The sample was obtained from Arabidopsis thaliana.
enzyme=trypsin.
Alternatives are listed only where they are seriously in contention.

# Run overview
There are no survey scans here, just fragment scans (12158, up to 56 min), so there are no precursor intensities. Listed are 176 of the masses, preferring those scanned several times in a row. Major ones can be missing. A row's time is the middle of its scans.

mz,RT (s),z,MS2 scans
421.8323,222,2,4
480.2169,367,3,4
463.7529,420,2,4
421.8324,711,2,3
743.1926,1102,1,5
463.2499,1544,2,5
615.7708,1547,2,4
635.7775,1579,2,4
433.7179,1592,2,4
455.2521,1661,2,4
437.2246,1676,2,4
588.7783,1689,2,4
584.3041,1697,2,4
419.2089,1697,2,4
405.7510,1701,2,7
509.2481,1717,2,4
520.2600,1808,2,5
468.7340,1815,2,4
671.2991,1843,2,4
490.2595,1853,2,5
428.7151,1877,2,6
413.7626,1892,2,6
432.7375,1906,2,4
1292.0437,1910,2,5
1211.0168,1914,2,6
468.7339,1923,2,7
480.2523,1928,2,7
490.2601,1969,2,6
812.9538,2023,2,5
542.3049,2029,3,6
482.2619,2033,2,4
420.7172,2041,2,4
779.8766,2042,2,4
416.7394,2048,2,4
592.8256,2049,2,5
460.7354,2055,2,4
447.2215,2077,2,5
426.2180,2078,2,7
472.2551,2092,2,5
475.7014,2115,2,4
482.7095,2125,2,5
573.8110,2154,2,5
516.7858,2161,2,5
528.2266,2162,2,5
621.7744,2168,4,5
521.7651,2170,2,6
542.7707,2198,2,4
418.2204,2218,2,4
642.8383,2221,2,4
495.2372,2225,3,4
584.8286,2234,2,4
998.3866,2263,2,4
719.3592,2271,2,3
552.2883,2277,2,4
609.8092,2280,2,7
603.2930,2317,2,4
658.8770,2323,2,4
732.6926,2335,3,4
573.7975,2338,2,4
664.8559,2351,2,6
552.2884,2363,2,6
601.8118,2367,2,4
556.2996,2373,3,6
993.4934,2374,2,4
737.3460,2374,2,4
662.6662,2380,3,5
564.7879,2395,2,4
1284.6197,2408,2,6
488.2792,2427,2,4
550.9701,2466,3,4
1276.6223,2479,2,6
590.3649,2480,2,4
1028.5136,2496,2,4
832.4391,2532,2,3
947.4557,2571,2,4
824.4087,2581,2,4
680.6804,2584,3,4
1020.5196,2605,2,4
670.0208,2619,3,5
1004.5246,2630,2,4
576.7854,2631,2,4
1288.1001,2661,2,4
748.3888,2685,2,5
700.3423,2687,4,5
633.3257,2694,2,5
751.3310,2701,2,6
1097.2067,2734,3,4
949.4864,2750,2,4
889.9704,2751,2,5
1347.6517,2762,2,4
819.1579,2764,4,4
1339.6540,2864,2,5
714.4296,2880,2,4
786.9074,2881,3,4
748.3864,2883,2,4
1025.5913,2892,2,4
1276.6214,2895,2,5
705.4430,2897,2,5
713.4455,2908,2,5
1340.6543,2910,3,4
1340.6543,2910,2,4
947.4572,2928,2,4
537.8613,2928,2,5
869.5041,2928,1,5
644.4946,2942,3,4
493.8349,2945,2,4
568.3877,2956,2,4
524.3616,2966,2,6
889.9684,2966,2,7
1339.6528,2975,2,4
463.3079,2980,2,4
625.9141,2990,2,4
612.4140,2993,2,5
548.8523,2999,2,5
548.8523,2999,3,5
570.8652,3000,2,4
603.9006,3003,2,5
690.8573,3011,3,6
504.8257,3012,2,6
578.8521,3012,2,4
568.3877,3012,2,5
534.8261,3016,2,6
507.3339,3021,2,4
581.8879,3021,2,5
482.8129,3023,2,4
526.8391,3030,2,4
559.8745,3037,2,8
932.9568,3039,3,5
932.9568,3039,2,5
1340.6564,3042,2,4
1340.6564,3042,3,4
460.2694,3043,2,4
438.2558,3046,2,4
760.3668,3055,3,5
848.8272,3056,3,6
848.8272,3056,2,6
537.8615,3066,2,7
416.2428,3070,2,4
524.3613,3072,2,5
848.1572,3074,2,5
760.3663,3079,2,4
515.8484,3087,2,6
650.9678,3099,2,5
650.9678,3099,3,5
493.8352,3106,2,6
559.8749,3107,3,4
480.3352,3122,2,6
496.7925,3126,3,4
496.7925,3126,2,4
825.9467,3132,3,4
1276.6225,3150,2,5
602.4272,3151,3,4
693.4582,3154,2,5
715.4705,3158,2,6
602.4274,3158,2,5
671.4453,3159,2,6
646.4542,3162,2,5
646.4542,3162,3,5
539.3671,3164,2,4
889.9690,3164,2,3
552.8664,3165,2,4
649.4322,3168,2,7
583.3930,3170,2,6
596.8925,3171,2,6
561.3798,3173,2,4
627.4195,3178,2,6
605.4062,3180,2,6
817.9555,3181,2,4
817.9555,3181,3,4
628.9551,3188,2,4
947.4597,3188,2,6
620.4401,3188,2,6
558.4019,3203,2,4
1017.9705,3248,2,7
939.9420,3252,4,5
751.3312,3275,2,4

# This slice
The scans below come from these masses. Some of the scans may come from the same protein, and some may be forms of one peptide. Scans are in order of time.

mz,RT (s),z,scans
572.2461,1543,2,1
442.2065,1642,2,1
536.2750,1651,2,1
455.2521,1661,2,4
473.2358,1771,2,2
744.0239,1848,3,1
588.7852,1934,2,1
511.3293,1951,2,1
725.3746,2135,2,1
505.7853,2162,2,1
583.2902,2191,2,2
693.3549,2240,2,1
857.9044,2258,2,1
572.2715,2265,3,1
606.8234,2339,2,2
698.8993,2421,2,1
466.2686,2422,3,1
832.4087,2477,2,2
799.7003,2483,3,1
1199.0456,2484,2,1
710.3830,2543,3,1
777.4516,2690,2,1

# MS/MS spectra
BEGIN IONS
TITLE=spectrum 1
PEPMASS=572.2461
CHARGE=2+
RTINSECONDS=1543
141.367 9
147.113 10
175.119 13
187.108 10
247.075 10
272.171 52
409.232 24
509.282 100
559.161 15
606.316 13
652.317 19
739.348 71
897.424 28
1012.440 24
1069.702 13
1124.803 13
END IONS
Labelled peaks: 175.119 -> y1+ +R, 272.171 -> y2+ +P, 409.232 -> y3+ +H, 652.317 -> y5+ +NE, 739.348 -> y6+ +S, 897.424 -> y8+ +GT, 1012.440 -> y9+ +D, 247.075 -> b2+ +MD
Putative peptide: MDGTSNEHPR
Chance of being right: 0.99
Also possible: none

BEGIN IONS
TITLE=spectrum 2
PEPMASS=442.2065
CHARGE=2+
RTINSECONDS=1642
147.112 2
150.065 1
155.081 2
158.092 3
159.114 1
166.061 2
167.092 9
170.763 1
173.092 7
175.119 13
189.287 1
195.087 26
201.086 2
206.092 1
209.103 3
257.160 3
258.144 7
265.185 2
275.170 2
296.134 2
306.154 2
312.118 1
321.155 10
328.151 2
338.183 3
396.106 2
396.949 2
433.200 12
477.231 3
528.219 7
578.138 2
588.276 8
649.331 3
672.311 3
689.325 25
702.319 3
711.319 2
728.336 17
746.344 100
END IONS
Labelled peaks: 175.119 -> y1+ +R, 338.183 -> y2+ +Y, 588.276 -> y4+ +SY, 689.325 -> y5+ +T, 746.344 -> y6+ +G, 195.087 -> b2+ +HG, 296.134 -> b3+ +T, 158.092 -> y1-NH3+, 321.155 -> y2-NH3+, 728.336 -> y6-H2O+, 528.219 -> b5-H2O+, 167.092 -> a2+, 433.200 -> precursor-H2O++
Putative peptide: HGTSYYR
Chance of being right: 0.99
Also possible: none

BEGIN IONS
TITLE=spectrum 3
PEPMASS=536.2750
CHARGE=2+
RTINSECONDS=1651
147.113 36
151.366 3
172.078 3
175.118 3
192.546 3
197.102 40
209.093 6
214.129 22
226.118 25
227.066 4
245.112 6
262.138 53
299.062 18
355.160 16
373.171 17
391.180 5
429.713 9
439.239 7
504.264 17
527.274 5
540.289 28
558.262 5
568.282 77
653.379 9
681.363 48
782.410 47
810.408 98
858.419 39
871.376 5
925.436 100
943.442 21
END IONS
Labelled peaks: 147.113 -> y1+ +K, 262.138 -> y2+ +D, 391.180 -> y3+ +E, 504.264 -> y4+ +L, 858.419 -> y7+ +PQE, 429.713 -> y7++, 214.129 -> b2+ +GR, 439.239 -> b4+ +PQ, 568.282 -> b5+ +E, 681.363 -> b6+ +L, 810.408 -> b7+ +E, 925.436 -> b8+ +D, 245.112 -> y2-NH3+, 373.171 -> y3-H2O+, 197.102 -> b2-NH3+, 540.289 -> a5+, 782.410 -> a7+, 226.118 -> int(PQ), 355.160 -> int(PQE)
Putative peptide: GRPQELEDK
Chance of being right: 0.99
Also possible: none

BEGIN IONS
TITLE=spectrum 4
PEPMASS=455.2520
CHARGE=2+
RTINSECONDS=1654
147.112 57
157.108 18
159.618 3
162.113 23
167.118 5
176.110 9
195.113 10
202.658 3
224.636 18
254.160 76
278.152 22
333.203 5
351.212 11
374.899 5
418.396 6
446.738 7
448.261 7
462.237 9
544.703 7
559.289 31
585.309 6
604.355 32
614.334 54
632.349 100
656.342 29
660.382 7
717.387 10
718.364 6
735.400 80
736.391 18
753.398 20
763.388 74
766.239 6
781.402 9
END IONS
Labelled peaks: 147.112 -> y1+ +K, 278.152 -> y2+ +M, 462.237 -> y4+ +PS, 559.289 -> y5+ +P, 656.342 -> y6+ +P, 753.398 -> y7+ +P, 254.160 -> b2+ +RP, 351.212 -> b3+ +P, 448.261 -> b4+ +P, 224.636 -> b4++, 632.349 -> b6+ +PS, 763.388 -> b7+ +M, 333.203 -> b3-H2O+, 614.334 -> b6-H2O+, 604.355 -> a6+, 446.738 -> precursor-NH3++, 167.118 -> int(PP-CO), 195.113 -> int(PP)
Putative peptide: RPPPPSMK
Chance of being right: 0.99
Also possible: none

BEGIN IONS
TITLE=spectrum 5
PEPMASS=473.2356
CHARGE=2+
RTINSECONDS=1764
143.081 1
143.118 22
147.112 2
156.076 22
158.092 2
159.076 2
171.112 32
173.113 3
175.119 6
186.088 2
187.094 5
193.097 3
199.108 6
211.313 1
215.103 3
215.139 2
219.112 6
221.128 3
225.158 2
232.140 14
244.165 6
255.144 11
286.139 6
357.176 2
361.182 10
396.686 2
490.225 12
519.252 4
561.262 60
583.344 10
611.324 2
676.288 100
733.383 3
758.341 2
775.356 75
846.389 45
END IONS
Labelled peaks: 175.119 -> y1+ +R, 232.140 -> y2+ +G, 361.182 -> y3+ +E, 490.225 -> y4+ +E, 561.262 -> y5+ +A, 676.288 -> y6+ +D, 775.356 -> y7+ +V, 846.389 -> y8+ +A, 171.112 -> b2+ +VA, 158.092 -> y1-NH3+, 143.118 -> a2+, 215.103 -> int(VD), 286.139 -> int(AVD), 357.176 -> int(AVDA)
Putative peptide: VAVDAEEGR
Chance of being right: 0.99
Also possible: none

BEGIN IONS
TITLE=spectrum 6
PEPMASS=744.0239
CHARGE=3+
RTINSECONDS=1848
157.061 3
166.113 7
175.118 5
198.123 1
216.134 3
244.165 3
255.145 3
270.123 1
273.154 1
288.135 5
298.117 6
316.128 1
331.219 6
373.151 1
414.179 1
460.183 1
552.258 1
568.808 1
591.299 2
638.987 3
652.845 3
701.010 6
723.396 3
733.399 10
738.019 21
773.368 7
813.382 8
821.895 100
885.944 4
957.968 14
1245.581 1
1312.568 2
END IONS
Labelled peaks: 175.118 -> y1+ +R, 331.219 -> y2+ +R, 166.113 -> y2++, 773.368 -> y16++, 821.895 -> y17++ +P, 885.944 -> y18++ +K, 957.968 -> y20++ +GS, 638.987 -> y20+++, 701.010 -> y21+++ +W, 316.128 -> b2+ +EW, 373.151 -> b3+ +G, 460.183 -> b4+ +S, 813.382 -> y17-NH3++, 298.117 -> b2-H2O+, 288.135 -> a2+, 738.019 -> precursor-H2O+++, 198.123 -> int(SK-H2O), 216.134 -> int(SK), 255.145 -> int(GSK-H2O), 273.154 -> int(GSK)
Putative peptide: EWGSKPGSGGAASGQNEAIDRR
Chance of being right: 0.90
Also possible: none

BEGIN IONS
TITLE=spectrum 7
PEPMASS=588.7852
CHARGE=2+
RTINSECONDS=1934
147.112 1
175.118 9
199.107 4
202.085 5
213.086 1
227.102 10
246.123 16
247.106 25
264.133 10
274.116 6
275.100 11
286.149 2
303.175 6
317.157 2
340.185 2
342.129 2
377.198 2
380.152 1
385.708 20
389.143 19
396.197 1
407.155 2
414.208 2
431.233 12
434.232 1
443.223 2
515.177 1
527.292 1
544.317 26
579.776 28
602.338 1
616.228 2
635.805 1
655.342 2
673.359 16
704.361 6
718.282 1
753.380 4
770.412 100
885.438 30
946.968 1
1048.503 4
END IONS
Labelled peaks: 175.118 -> y1+ +R, 303.175 -> y2+ +Q, 431.233 -> y3+ +Q, 544.317 -> y4+ +L, 673.359 -> y5+ +E, 770.412 -> y6+ +P, 385.708 -> y6++, 885.438 -> y7+ +D, 443.223 -> y7++, 1048.503 -> y8+ +Y, 407.155 -> b3+ +QYD, 286.149 -> y2-NH3+, 414.208 -> y3-NH3+, 527.292 -> y4-NH3+, 655.342 -> y5-H2O+, 753.380 -> y6-NH3+, 377.198 -> y6-NH3++, 274.116 -> b2-H2O+, 275.100 -> b2-NH3+, 389.143 -> b3-H2O+, 264.133 -> a2+, 579.776 -> precursor-H2O++, 199.107 -> int(PE-CO), 213.086 -> int(DP), 227.102 -> int(PE), 340.185 -> int(PEL), 342.129 -> int(DPE)
Putative peptide: QYDPELQQR
Chance of being right: 0.99
Also possible: none

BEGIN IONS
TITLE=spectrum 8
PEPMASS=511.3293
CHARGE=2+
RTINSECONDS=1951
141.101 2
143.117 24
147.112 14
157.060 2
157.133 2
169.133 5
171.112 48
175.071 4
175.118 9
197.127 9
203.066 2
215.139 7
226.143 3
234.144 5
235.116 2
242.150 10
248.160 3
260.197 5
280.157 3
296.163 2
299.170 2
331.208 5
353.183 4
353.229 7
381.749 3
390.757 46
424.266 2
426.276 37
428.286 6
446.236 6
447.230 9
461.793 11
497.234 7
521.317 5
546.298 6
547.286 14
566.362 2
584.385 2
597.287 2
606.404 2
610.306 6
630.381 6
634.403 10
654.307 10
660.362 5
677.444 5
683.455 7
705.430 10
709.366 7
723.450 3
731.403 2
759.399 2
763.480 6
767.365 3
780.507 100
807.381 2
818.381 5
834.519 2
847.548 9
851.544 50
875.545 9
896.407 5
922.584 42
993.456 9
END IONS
Labelled peaks: 147.112 -> y1+ +K, 260.197 -> y2+ +L, 428.286 -> y4+ +PA, 584.385 -> y5+ +R, 683.455 -> y6+ +V, 780.507 -> y7+ +P, 390.757 -> y7++, 851.544 -> y8+ +A, 426.276 -> y8++, 922.584 -> y9+ +A, 461.793 -> y9++, 171.112 -> b2+ +VA, 242.150 -> b3+ +A, 875.545 -> b9+, 763.480 -> y7-NH3+, 834.519 -> y8-NH3+, 143.117 -> a2+, 847.548 -> a9+, 169.133 -> int(PV-CO), 197.127 -> int(PV), 353.229 -> int(PVR), 424.266 -> int(APVR), 521.317 -> int(PVRPA), 634.403 -> int(PVRPAL)
Putative peptide: VAAPVRPALK
Chance of being right: 0.99
Also possible: none

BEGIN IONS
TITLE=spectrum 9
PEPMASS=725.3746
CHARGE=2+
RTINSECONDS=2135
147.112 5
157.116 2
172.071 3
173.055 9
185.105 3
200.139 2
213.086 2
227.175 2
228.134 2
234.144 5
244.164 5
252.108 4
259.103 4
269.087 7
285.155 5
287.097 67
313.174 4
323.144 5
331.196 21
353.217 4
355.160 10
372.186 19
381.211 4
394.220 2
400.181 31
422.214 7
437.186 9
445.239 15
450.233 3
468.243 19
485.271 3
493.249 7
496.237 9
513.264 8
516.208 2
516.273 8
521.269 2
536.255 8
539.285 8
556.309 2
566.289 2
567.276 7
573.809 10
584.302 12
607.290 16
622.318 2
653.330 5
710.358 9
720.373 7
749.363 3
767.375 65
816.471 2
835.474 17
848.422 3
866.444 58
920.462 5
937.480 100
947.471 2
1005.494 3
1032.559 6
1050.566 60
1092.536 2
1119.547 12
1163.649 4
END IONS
Labelled peaks: 147.112 -> y1+ +K, 234.144 -> y2+ +S, 331.196 -> y3+ +P, 445.239 -> y4+ +N, 516.273 -> y5+ +A, 653.330 -> y6+ +H, 710.358 -> y7+ +G, 767.375 -> y8+ +G, 866.444 -> y9+ +V, 937.480 -> y10+ +A, 1050.566 -> y11+ +L, 1163.649 -> y12+ +L, 173.055 -> b2+ +DG, 287.097 -> b3+ +N, 400.181 -> b4+ +L, 513.264 -> b5+ +L, 584.302 -> b6+ +A, 1119.547 -> b12+, 749.363 -> y8-H2O+, 920.462 -> y10-NH3+, 1032.559 -> y11-H2O+, 573.809 -> y12-NH3++, 269.087 -> b3-H2O+, 496.237 -> b5-NH3+, 566.289 -> b6-H2O+, 567.276 -> b6-NH3+, 259.103 -> a3+, 372.186 -> a4+, 485.271 -> a5+, 556.309 -> a6+, 172.071 -> int(GN), 200.139 -> int(NL-CO), 227.175 -> int(LL), 228.134 -> int(NL), 252.108 -> int(GGH), 285.155 -> int(GNL), 323.144 -> int(HAN)
Putative peptide: DGNLLAVGGHANPSK
Chance of being right: 0.99
Also possible: none

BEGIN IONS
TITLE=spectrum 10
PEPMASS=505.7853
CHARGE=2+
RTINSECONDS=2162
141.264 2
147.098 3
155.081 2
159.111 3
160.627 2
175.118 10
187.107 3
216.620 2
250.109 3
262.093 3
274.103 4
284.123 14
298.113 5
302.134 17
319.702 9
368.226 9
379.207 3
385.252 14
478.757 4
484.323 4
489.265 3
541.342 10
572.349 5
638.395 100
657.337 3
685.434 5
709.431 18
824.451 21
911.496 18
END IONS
Labelled peaks: 175.118 -> y1+ +R, 385.252 -> y3+ +PL, 484.323 -> y4+ +V, 541.342 -> y5+ +G, 638.395 -> y6+ +P, 319.702 -> y6++, 709.431 -> y7+ +A, 824.451 -> y8+ +D, 911.496 -> y9+ +S, 187.107 -> b2+ +VS, 302.134 -> b3+ +D, 368.226 -> y3-NH3+, 284.123 -> b3-H2O+, 159.111 -> a2+, 155.081 -> int(PG), 274.103 -> int(SDA)
Putative peptide: VSDAPGVPLR
Chance of being right: 0.99
Also possible: none

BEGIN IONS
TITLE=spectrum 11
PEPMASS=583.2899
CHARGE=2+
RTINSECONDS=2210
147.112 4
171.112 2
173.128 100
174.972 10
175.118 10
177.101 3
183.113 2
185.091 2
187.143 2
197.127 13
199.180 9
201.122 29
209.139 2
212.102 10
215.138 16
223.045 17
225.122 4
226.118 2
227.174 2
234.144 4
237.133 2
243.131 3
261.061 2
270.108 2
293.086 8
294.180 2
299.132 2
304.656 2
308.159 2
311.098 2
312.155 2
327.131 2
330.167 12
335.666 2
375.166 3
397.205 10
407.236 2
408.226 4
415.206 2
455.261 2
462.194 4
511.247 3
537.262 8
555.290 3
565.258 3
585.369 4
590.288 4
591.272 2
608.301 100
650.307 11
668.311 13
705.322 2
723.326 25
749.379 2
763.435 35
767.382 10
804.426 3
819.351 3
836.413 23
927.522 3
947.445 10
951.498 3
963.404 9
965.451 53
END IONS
Labelled peaks: 147.112 -> y1+ +K, 234.144 -> y2+ +S, 397.205 -> y3+ +Y, 511.247 -> y4+ +N, 608.301 -> y5+ +P, 304.656 -> y5++, 723.326 -> y6+ +D, 836.413 -> y7+ +I, 965.451 -> y8+ +E, 201.122 -> b2+ +SI, 330.167 -> b3+ +E, 590.288 -> y5-H2O+, 591.272 -> y5-NH3+, 705.322 -> y6-H2O+, 947.445 -> y8-H2O+, 183.113 -> b2-H2O+, 312.155 -> b3-H2O+, 173.128 -> a2+, 212.102 -> int(PN), 215.138 -> int(IE-CO), 225.122 -> int(IE-H2O), 243.131 -> int(IE), 327.131 -> int(DPN), 375.166 -> int(PNY), 462.194 -> int(PNYS)
Putative peptide: SIEIDPNYSK
Chance of being right: 0.99
Also possible: none

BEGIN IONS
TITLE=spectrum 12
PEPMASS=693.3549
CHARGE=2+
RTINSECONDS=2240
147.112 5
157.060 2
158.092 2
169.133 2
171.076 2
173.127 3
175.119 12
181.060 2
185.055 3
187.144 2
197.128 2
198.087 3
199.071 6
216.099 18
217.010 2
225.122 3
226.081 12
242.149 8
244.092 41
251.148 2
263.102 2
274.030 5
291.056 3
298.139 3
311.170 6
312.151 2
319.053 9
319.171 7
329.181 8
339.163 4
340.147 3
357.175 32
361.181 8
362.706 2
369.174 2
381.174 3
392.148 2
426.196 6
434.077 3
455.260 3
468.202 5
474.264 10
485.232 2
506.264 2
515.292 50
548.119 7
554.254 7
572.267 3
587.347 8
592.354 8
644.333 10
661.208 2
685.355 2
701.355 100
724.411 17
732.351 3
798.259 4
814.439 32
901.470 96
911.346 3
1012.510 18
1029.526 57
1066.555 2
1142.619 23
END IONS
Labelled peaks: 175.119 -> y1+ +R, 319.171 -> y3+ +SG, 515.292 -> y5+ +PV, 644.333 -> y6+ +E, 701.355 -> y7+ +G, 814.439 -> y8+ +I, 901.470 -> y9+ +S, 1029.526 -> y10+ +Q, 1142.619 -> y11+ +L, 244.092 -> b2+ +NE, 357.175 -> b3+ +L, 485.232 -> b4+ +Q, 572.267 -> b5+ +S, 685.355 -> b6+ +I, 158.092 -> y1-NH3+, 1012.510 -> y10-NH3+, 506.264 -> y10-H2O++, 226.081 -> b2-H2O+, 339.163 -> b3-H2O+, 340.147 -> b3-NH3+, 468.202 -> b4-NH3+, 554.254 -> b5-H2O+, 216.099 -> a2+, 329.181 -> a3+, 169.133 -> int(PV-CO), 197.128 -> int(PV), 242.149 -> int(LQ)
Putative peptide: NELQSIGEPVSGR
Chance of being right: 0.99
Also possible: none

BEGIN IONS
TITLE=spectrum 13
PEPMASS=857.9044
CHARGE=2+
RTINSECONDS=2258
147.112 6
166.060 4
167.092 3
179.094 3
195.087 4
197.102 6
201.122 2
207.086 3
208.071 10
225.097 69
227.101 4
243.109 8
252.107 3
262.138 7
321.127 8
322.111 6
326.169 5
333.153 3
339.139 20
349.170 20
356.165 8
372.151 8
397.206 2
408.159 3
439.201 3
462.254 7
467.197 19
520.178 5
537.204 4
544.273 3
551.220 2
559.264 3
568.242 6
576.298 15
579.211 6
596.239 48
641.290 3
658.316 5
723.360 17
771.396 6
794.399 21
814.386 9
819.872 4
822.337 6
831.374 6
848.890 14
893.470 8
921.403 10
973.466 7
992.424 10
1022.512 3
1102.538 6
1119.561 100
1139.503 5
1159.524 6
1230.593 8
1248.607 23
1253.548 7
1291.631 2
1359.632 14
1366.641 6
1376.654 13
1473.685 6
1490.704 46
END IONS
Labelled peaks: 147.112 -> y1+ +K, 262.138 -> y2+ +D, 349.170 -> y3+ +S, 462.254 -> y4+ +I, 576.298 -> y5+ +N, 723.360 -> y6+ +F, 794.399 -> y7+ +A, 893.470 -> y8+ +V, 1022.512 -> y9+ +E, 1119.561 -> y10+ +P, 1248.607 -> y11+ +E, 1376.654 -> y12+ +Q, 1490.704 -> y13+ +N, 814.386 -> y14++ +H, 225.097 -> b2+ +SH, 339.139 -> b3+ +N, 467.197 -> b4+ +Q, 596.239 -> b5+ +E, 822.337 -> b7+ +PE, 921.403 -> b8+ +V, 1139.503 -> b10+ +AF, 1253.548 -> b11+ +N, 1366.641 -> b12+ +I, 559.264 -> y5-NH3+, 1102.538 -> y10-NH3+, 1230.593 -> y11-H2O+, 1359.632 -> y12-NH3+, 1473.685 -> y13-NH3+, 207.086 -> b2-H2O+, 321.127 -> b3-H2O+, 322.111 -> b3-NH3+, 579.211 -> b5-NH3+, 197.102 -> a2+, 439.201 -> a4+, 568.242 -> a5+, 848.890 -> precursor-H2O++, 201.122 -> int(IS), 227.101 -> int(EP), 243.109 -> int(NQ), 252.107 -> int(HN), 326.169 -> int(PEV), 333.153 -> int(AFN), 372.151 -> int(NQE), 397.206 -> int(PEVA), 544.273 -> int(PEVAF), 658.316 -> int(PEVAFN)
Putative peptide: SHNQEPEVAFNISDK
Chance of being right: 0.99
Also possible: none

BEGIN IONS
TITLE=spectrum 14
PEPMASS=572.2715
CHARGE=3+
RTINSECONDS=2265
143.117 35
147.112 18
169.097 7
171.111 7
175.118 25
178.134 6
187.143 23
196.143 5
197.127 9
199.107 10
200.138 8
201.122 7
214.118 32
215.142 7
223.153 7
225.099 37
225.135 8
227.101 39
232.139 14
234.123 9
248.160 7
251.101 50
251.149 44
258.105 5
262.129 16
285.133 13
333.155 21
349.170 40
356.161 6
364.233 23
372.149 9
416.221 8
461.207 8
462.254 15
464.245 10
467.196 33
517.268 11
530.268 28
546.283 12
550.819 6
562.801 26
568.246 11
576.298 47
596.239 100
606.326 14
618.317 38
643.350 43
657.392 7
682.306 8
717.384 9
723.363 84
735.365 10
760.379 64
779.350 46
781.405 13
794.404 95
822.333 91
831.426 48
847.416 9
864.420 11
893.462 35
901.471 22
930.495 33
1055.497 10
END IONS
Same neutral mass as scan 13, in a different charge state and at about the same time. The peaks in common include that scan's b7+, y1+, y3+, y4+, y5+, y6+, y7+ and y8+.
Labelled peaks: 147.112 -> y1+ +K, 349.170 -> y3+ +SD, 462.254 -> y4+ +I, 576.298 -> y5+ +N, 723.363 -> y6+ +F, 794.404 -> y7+ +A, 893.462 -> y8+ +V, 225.099 -> b2+ +SH, 467.196 -> b4+ +NQ, 596.239 -> b5+ +E, 822.333 -> b7+ +PE, 461.207 -> b8++ +V, 568.246 -> a5+, 333.155 -> int(AFN), 372.149 -> int(NQE)
Putative peptide: SHNQEPEVAFNISDK
Chance of being right: 0.99
Also possible: none

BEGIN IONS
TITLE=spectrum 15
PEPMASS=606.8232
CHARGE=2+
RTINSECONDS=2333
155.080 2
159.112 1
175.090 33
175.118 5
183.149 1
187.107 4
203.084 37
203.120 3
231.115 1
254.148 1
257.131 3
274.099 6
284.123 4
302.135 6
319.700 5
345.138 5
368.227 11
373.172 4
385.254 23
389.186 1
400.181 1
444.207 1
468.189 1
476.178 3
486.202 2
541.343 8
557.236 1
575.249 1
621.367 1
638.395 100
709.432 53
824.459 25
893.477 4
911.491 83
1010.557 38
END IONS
Compared with scan 10, the neutral mass is about 202.08 Da heavier. Shared peaks include scan 10's y1+, y3+, y5+, y6+, y6++, y7+, y8+ and y9+. Shifted by that mass: that scan's b2+ to 389.186 (b4+ here).
Labelled peaks: 175.118 -> y1+ +R, 385.254 -> y3+ +PL, 541.343 -> y5+ +GV, 638.395 -> y6+ +P, 319.700 -> y6++, 709.432 -> y7+ +A, 824.459 -> y8+ +D, 911.491 -> y9+ +S, 1010.557 -> y10+ +V, 203.084 -> b2+ +AM, 389.186 -> b4+ +VS, 575.249 -> b6+ +DA, 368.227 -> y3-NH3+, 621.367 -> y6-NH3+, 893.477 -> y9-H2O+, 486.202 -> b5-H2O+, 557.236 -> b6-H2O+, 175.090 -> a2+, 155.080 -> int(PG), 159.112 -> int(VS-CO), 187.107 -> int(VS), 203.120 -> int(MV-CO), 231.115 -> int(MV), 254.148 -> int(PGV), 284.123 -> int(DAP), 302.135 -> int(VSD), 373.172 -> int(VSDA)
Putative peptide: AMVSDAPGVPLR
Chance of being right: 0.99
Also possible: none

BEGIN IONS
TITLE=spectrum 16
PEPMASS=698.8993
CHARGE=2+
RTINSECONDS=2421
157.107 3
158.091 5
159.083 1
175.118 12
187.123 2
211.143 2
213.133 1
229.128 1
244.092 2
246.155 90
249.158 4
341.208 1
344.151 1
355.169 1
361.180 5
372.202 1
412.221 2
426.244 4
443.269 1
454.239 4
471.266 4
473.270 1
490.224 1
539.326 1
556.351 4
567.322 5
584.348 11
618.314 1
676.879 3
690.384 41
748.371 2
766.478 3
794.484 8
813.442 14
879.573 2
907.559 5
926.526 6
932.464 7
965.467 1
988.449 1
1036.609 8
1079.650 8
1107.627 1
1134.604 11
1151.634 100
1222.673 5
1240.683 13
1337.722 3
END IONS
Labelled peaks: 175.118 -> y1+ +R, 246.155 -> y2+ +A, 361.180 -> y3+ +D, 490.224 -> y4+ +E, 813.442 -> y7+ +PII, 926.526 -> y8+ +I, 1240.683 -> y11+ +TNV, 471.266 -> b4+, 584.348 -> b5+ +I, 341.208 -> b6++ +P, 794.484 -> b7+ +I, 907.559 -> b8+ +I, 1036.609 -> b9+ +E, 1151.634 -> b10+ +D, 1222.673 -> b11+ +A, 157.107 -> y1-H2O+, 158.091 -> y1-NH3+, 229.128 -> y2-NH3+, 344.151 -> y3-NH3+, 355.169 -> b3-NH3+, 454.239 -> b4-NH3+, 567.322 -> b5-NH3+, 1134.604 -> b10-NH3+, 443.269 -> a4+, 556.351 -> a5+, 879.573 -> a8+, 690.384 -> precursor-NH3++, 211.143 -> int(IP)
Putative peptide: RTNVIPIIEDAR
Chance of being right: 0.99
Also possible: none

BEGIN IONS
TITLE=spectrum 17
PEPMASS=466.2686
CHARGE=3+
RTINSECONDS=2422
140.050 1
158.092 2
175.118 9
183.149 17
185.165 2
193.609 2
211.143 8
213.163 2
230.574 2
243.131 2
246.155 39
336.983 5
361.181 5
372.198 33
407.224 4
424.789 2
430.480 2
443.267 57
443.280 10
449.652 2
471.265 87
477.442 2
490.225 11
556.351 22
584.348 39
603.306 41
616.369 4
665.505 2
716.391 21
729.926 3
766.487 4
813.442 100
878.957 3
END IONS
Same neutral mass as scan 16, at another charge and at about the same time. Recurring here: scan 16's b4+, b5+, y1+, y2+, y3+, y4+ and y7+.
Labelled peaks: 175.118 -> y1+ +R, 246.155 -> y2+ +A, 361.181 -> y3+ +D, 490.225 -> y4+ +E, 603.306 -> y5+ +I, 716.391 -> y6+ +I, 813.442 -> y7+ +P, 407.224 -> y7++, 372.198 -> b3+ +RTN, 471.265 -> b4+ +V, 584.348 -> b5+ +I, 158.092 -> y1-NH3+, 443.267 -> a4+, 556.351 -> a5+, 183.149 -> int(IP-CO), 211.143 -> int(IP), 243.131 -> int(IE)
Putative peptide: RTNVIPIIEDAR
Chance of being right: 0.99
Also possible: none

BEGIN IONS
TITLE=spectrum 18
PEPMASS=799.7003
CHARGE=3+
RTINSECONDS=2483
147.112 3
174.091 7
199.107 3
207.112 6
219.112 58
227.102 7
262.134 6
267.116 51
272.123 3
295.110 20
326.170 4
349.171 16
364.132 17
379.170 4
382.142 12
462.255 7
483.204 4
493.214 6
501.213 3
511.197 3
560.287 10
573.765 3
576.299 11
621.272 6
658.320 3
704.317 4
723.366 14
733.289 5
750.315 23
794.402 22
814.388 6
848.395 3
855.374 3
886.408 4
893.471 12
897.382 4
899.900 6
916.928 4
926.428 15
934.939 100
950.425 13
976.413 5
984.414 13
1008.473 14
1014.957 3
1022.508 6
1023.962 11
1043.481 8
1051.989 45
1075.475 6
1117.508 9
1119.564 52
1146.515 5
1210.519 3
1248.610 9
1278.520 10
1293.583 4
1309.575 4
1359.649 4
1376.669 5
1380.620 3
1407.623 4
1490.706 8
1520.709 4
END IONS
Relative to scan 13, the neutral mass is about 682.28 Da heavier. Recurring here: that scan's y7+, y8+, y9+, y10+, y11+, y12+, y13+ and y14++. Moved by the same mass: that scan's b5+ to 1278.520 (b11+ here).
Labelled peaks: 147.112 -> y1+ +K, 349.171 -> y3+ +SD, 462.255 -> y4+ +I, 576.299 -> y5+ +N, 723.366 -> y6+ +F, 794.402 -> y7+ +A, 893.471 -> y8+ +V, 1022.508 -> y9+ +E, 1119.564 -> y10+ +P, 560.287 -> y10++, 1248.610 -> y11+ +E, 1376.669 -> y12+ +Q, 1490.706 -> y13+ +N, 814.388 -> y14++ +H, 886.408 -> y16++ +GS, 934.939 -> y17++ +P, 1008.473 -> y18++ +F, 1051.989 -> y19++ +S, 1117.508 -> y20++ +M, 295.110 -> b2+ +YM, 382.142 -> b3+ +S, 1278.520 -> b11+, 1359.649 -> y12-NH3+, 926.428 -> y17-NH3++, 1043.481 -> y19-NH3++, 364.132 -> b3-H2O+, 511.197 -> b4-H2O+, 267.116 -> a2+, 199.107 -> int(EP-CO), 219.112 -> int(AF), 227.102 -> int(EP), 326.170 -> int(PEV), 379.170 -> int(PGSH), 493.214 -> int(PGSHN), 621.272 -> int(PGSHNQ), 658.320 -> int(PEVAFN)
Putative peptide: YMSFPGSHNQEPEVAFNISDK
Chance of being right: 0.99
Also possible: none

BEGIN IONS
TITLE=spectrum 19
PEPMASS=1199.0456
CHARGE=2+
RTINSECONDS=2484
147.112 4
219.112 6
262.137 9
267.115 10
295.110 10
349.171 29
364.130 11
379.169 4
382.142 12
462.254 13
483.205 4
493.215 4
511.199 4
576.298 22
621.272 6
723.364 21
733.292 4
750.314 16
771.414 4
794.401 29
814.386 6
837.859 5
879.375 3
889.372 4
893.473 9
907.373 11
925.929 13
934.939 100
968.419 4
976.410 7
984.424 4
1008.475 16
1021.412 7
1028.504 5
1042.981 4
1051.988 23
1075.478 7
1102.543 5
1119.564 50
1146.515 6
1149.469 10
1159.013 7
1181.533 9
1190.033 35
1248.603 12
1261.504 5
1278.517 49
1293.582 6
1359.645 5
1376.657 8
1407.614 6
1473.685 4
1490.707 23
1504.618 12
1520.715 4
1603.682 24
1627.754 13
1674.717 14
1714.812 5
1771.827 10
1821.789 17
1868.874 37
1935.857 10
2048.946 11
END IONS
Same neutral mass as scan 18, in a different charge state and at about the same time. Recurring here: that scan's y10+, y11+, y12+, y13+, y14++, y17++, y18++ and y19++.
Labelled peaks: 147.112 -> y1+ +K, 262.137 -> y2+ +D, 349.171 -> y3+ +S, 462.254 -> y4+ +I, 576.298 -> y5+ +N, 723.364 -> y6+ +F, 794.401 -> y7+ +A, 893.473 -> y8+ +V, 1119.564 -> y10+ +PE, 1248.603 -> y11+ +E, 1376.657 -> y12+ +Q, 1490.707 -> y13+ +N, 1627.754 -> y14+ +H, 814.386 -> y14++, 1714.812 -> y15+ +S, 1771.827 -> y16+ +G, 1868.874 -> y17+ +P, 934.939 -> y17++, 1008.475 -> y18++ +F, 1051.988 -> y19++ +S, 295.110 -> b2+ +YM, 382.142 -> b3+ +S, 907.373 -> b8+, 1021.412 -> b9+ +N, 1149.469 -> b10+ +Q, 1278.517 -> b11+ +E, 1504.618 -> b13+ +PE, 1603.682 -> b14+ +V, 1674.717 -> b15+ +A, 837.859 -> b15++, 1821.789 -> b16+ +F, 968.419 -> b17++ +N, 1102.543 -> y10-NH3+, 1359.645 -> y12-NH3+, 1473.685 -> y13-NH3+, 925.929 -> y17-H2O++, 1042.981 -> y19-H2O++, 364.130 -> b3-H2O+, 511.199 -> b4-H2O+, 889.372 -> b8-H2O+, 1261.504 -> b11-NH3+, 267.115 -> a2+, 879.375 -> a8+, 1190.033 -> precursor-H2O++, 219.112 -> int(AF), 379.169 -> int(PGSH), 493.215 -> int(PGSHN), 621.272 -> int(PGSHNQ)
Putative peptide: YMSFPGSHNQEPEVAFNISDK
Chance of being right: 0.99
Also possible: none

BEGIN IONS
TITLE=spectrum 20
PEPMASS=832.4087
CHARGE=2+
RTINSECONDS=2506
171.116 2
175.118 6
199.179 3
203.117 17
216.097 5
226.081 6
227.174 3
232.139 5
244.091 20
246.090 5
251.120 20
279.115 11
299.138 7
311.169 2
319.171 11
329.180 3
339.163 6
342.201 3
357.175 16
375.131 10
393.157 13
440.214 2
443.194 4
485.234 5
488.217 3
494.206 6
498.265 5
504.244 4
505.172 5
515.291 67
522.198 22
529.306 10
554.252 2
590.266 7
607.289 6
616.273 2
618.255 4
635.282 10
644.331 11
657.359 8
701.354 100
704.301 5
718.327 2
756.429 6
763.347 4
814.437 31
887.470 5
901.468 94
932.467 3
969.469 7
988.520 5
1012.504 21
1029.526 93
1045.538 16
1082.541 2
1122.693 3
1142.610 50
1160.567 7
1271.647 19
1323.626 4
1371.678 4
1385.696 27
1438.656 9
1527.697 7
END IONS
Relative to scan 12, the neutral mass is about 278.11 Da heavier. Recurring here: that scan's y3+, y5+, y6+, y7+, y8+, y9+, y10+ and y11+. Shifted by that mass: scan 12's b2+ to 522.198 (b4+ here), b3+ to 635.282 (b5+ here), b4+ to 763.347 (b6+ here).
Labelled peaks: 175.118 -> y1+ +R, 232.139 -> y2+ +G, 319.171 -> y3+ +S, 515.291 -> y5+ +PV, 644.331 -> y6+ +E, 701.354 -> y7+ +G, 814.437 -> y8+ +I, 901.468 -> y9+ +S, 1029.526 -> y10+ +Q, 1142.610 -> y11+ +L, 1271.647 -> y12+ +E, 1385.696 -> y13+ +N, 279.115 -> b2+ +FM, 393.157 -> b3+ +N, 522.198 -> b4+ +E, 635.282 -> b5+ +L, 763.347 -> b6+ +Q, 498.265 -> y5-NH3+, 1012.504 -> y10-NH3+, 505.172 -> b4-NH3+, 618.255 -> b5-NH3+, 251.120 -> a2+, 494.206 -> a4+, 607.289 -> a5+, 216.097 -> int(QS), 226.081 -> int(NE-H2O), 244.091 -> int(NE), 246.090 -> int(MN), 311.169 -> int(LQS-H2O), 329.180 -> int(LQS), 339.163 -> int(NEL-H2O), 357.175 -> int(NEL), 375.131 -> int(MNE), 485.234 -> int(NELQ), 488.217 -> int(MNEL)
Putative peptide: FMNELQSIGEPVSGR
Chance of being right: 0.99
Also possible: none

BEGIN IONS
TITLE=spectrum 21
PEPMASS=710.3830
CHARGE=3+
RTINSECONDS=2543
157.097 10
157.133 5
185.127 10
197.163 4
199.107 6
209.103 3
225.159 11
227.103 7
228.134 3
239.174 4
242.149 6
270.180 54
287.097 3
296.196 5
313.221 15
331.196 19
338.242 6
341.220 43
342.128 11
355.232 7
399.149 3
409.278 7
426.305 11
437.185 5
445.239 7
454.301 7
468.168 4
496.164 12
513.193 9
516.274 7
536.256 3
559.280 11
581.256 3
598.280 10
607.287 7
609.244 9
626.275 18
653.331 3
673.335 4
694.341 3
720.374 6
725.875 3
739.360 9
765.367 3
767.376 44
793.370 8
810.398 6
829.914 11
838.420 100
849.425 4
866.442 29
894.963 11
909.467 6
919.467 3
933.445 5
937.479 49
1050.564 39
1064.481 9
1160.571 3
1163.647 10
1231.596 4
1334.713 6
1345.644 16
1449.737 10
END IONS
Relative to scan 9, this peptide measures about 679.39 Da heavier. Shared peaks include that scan's y4+, y5+, y6+, y8+, y9+, y10+, y11+ and y12+.
Labelled peaks: 331.196 -> y3+ +PSK, 445.239 -> y4+ +N, 516.274 -> y5+ +A, 653.331 -> y6+ +H, 767.376 -> y8+ +GG, 866.442 -> y9+ +V, 937.479 -> y10+ +A, 1050.564 -> y11+ +L, 1163.647 -> y12+ +L, 1334.713 -> y14+ +GN, 1449.737 -> y15+ +D, 838.420 -> y17++ +PE, 894.963 -> y18++ +L, 157.097 -> b2+ +GV, 270.180 -> b3+ +L, 341.220 -> b4+ +A, 454.301 -> b5+ +L, 849.425 -> y9-NH3+, 919.467 -> y10-H2O+, 829.914 -> y17-NH3++, 313.221 -> a4+, 426.305 -> a5+, 157.133 -> int(LA-CO), 185.127 -> int(LA), 199.107 -> int(PE-CO), 209.103 -> int(HA), 227.103 -> int(PE), 228.134 -> int(NL), 287.097 -> int(DGN), 342.128 -> int(PED), 399.149 -> int(PEDG), 513.193 -> int(PEDGN), 626.275 -> int(PEDGNL)
Putative peptide: GVLALPEDGNLLAVGGHANPSK
Chance of being right: 0.99
Also possible: none

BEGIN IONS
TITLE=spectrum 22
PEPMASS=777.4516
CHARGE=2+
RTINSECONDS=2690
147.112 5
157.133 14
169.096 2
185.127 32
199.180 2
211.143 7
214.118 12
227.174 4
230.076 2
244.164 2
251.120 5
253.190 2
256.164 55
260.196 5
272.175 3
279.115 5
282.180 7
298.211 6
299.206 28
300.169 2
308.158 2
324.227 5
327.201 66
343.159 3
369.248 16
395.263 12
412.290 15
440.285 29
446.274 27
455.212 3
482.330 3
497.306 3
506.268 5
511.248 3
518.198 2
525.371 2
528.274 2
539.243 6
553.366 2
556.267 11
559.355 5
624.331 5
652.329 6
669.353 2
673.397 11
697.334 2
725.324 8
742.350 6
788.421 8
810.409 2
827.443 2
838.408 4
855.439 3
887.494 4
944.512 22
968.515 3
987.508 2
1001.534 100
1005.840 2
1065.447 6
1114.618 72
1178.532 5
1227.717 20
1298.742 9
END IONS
Labelled peaks: 147.112 -> y1+ +K, 260.196 -> y2+ +I, 446.274 -> y3+ +W, 559.355 -> y4+ +I, 673.397 -> y5+ +N, 788.421 -> y6+ +D, 887.494 -> y7+ +V, 944.512 -> y8+ +G, 1001.534 -> y9+ +G, 1114.618 -> y10+ +L, 1298.742 -> y12+ +AI, 185.127 -> b2+ +LA, 256.164 -> b3+ +A, 327.201 -> b4+ +A, 440.285 -> b5+ +I, 553.366 -> b6+ +L, 157.133 -> a2+, 299.206 -> a4+, 412.290 -> a5+, 525.371 -> a6+, 199.180 -> int(IL-CO), 214.118 -> int(AAA), 227.174 -> int(IL), 230.076 -> int(DN), 272.175 -> int(IW-CO), 298.211 -> int(AIL), 300.169 -> int(IW), 343.159 -> int(DNI), 369.248 -> int(AAIL)
Putative peptide: LAAAILGGVDNIWIK
Chance of being right: 0.90
Also possible: none

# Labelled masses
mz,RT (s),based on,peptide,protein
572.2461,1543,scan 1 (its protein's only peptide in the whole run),MDGTSNEHPR,PDIL1-3 (rests on one peptide)
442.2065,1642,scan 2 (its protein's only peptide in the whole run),HGTSYYR,Mitochondrial ATP synthase subunit G protein (A0A5S9XWZ1) (rests on one peptide)
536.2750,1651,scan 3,GRPQELEDK,BRR2A
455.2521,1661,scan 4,RPPPPSMK,CBE1
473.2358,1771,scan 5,VAVDAEEGR,IMPA2 (or a close relative)
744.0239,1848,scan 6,EWGSKPGSGGAASGQNEAIDRR,At2g32600/T26B15.16 (O80897)
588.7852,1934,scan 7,QYDPELQQR,At2g32600/T26B15.16 (O80897)
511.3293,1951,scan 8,VAAPVRPALK,S-ACP-DES6
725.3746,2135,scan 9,DGNLLAVGGHANPSK,CBE1
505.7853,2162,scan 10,VSDAPGVPLR,CBE1
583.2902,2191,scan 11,SIEIDPNYSK,TPR8
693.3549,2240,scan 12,NELQSIGEPVSGR,CBE1
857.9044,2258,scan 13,SHNQEPEVAFNISDK,CBE1
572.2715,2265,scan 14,SHNQEPEVAFNISDK,CBE1
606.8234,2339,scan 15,AMVSDAPGVPLR,CBE1
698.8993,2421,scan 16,RTNVIPIIEDAR,FIB2 (or a close relative)
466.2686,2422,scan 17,RTNVIPIIEDAR,FIB2 (or a close relative)
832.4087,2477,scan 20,FMNELQSIGEPVSGR,CBE1
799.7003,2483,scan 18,YMSFPGSHNQEPEVAFNISDK,CBE1
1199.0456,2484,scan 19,YMSFPGSHNQEPEVAFNISDK,CBE1
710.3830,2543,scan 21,GVLALPEDGNLLAVGGHANPSK,CBE1
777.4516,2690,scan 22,LAAAILGGVDNIWIK,FIB2 (or a close relative)

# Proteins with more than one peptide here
- Scans 4, 9, 10, 12, 13, 14, 15, 18, 19, 20 and 21: 9 peptides of Chorismate synthase (CBE1, Q56YR0). These scans cover residues 636-643, 675-701 and 723-765 of its 991 residues.
- Scans 6 and 7: 2 peptides of At2g32600/T26B15.16 (At2g32600, O80897). These scans cover residues 4-25 and 120-128 of its 277 residues.
- Scans 16, 17 and 22: 2 peptides of rRNA 2'-O-methyltransferase fibrillarin 2 (FIB2, Q94AH9). These scans cover residues 139-153 and 202-213 of its 320 residues. Each could also come from a close relative.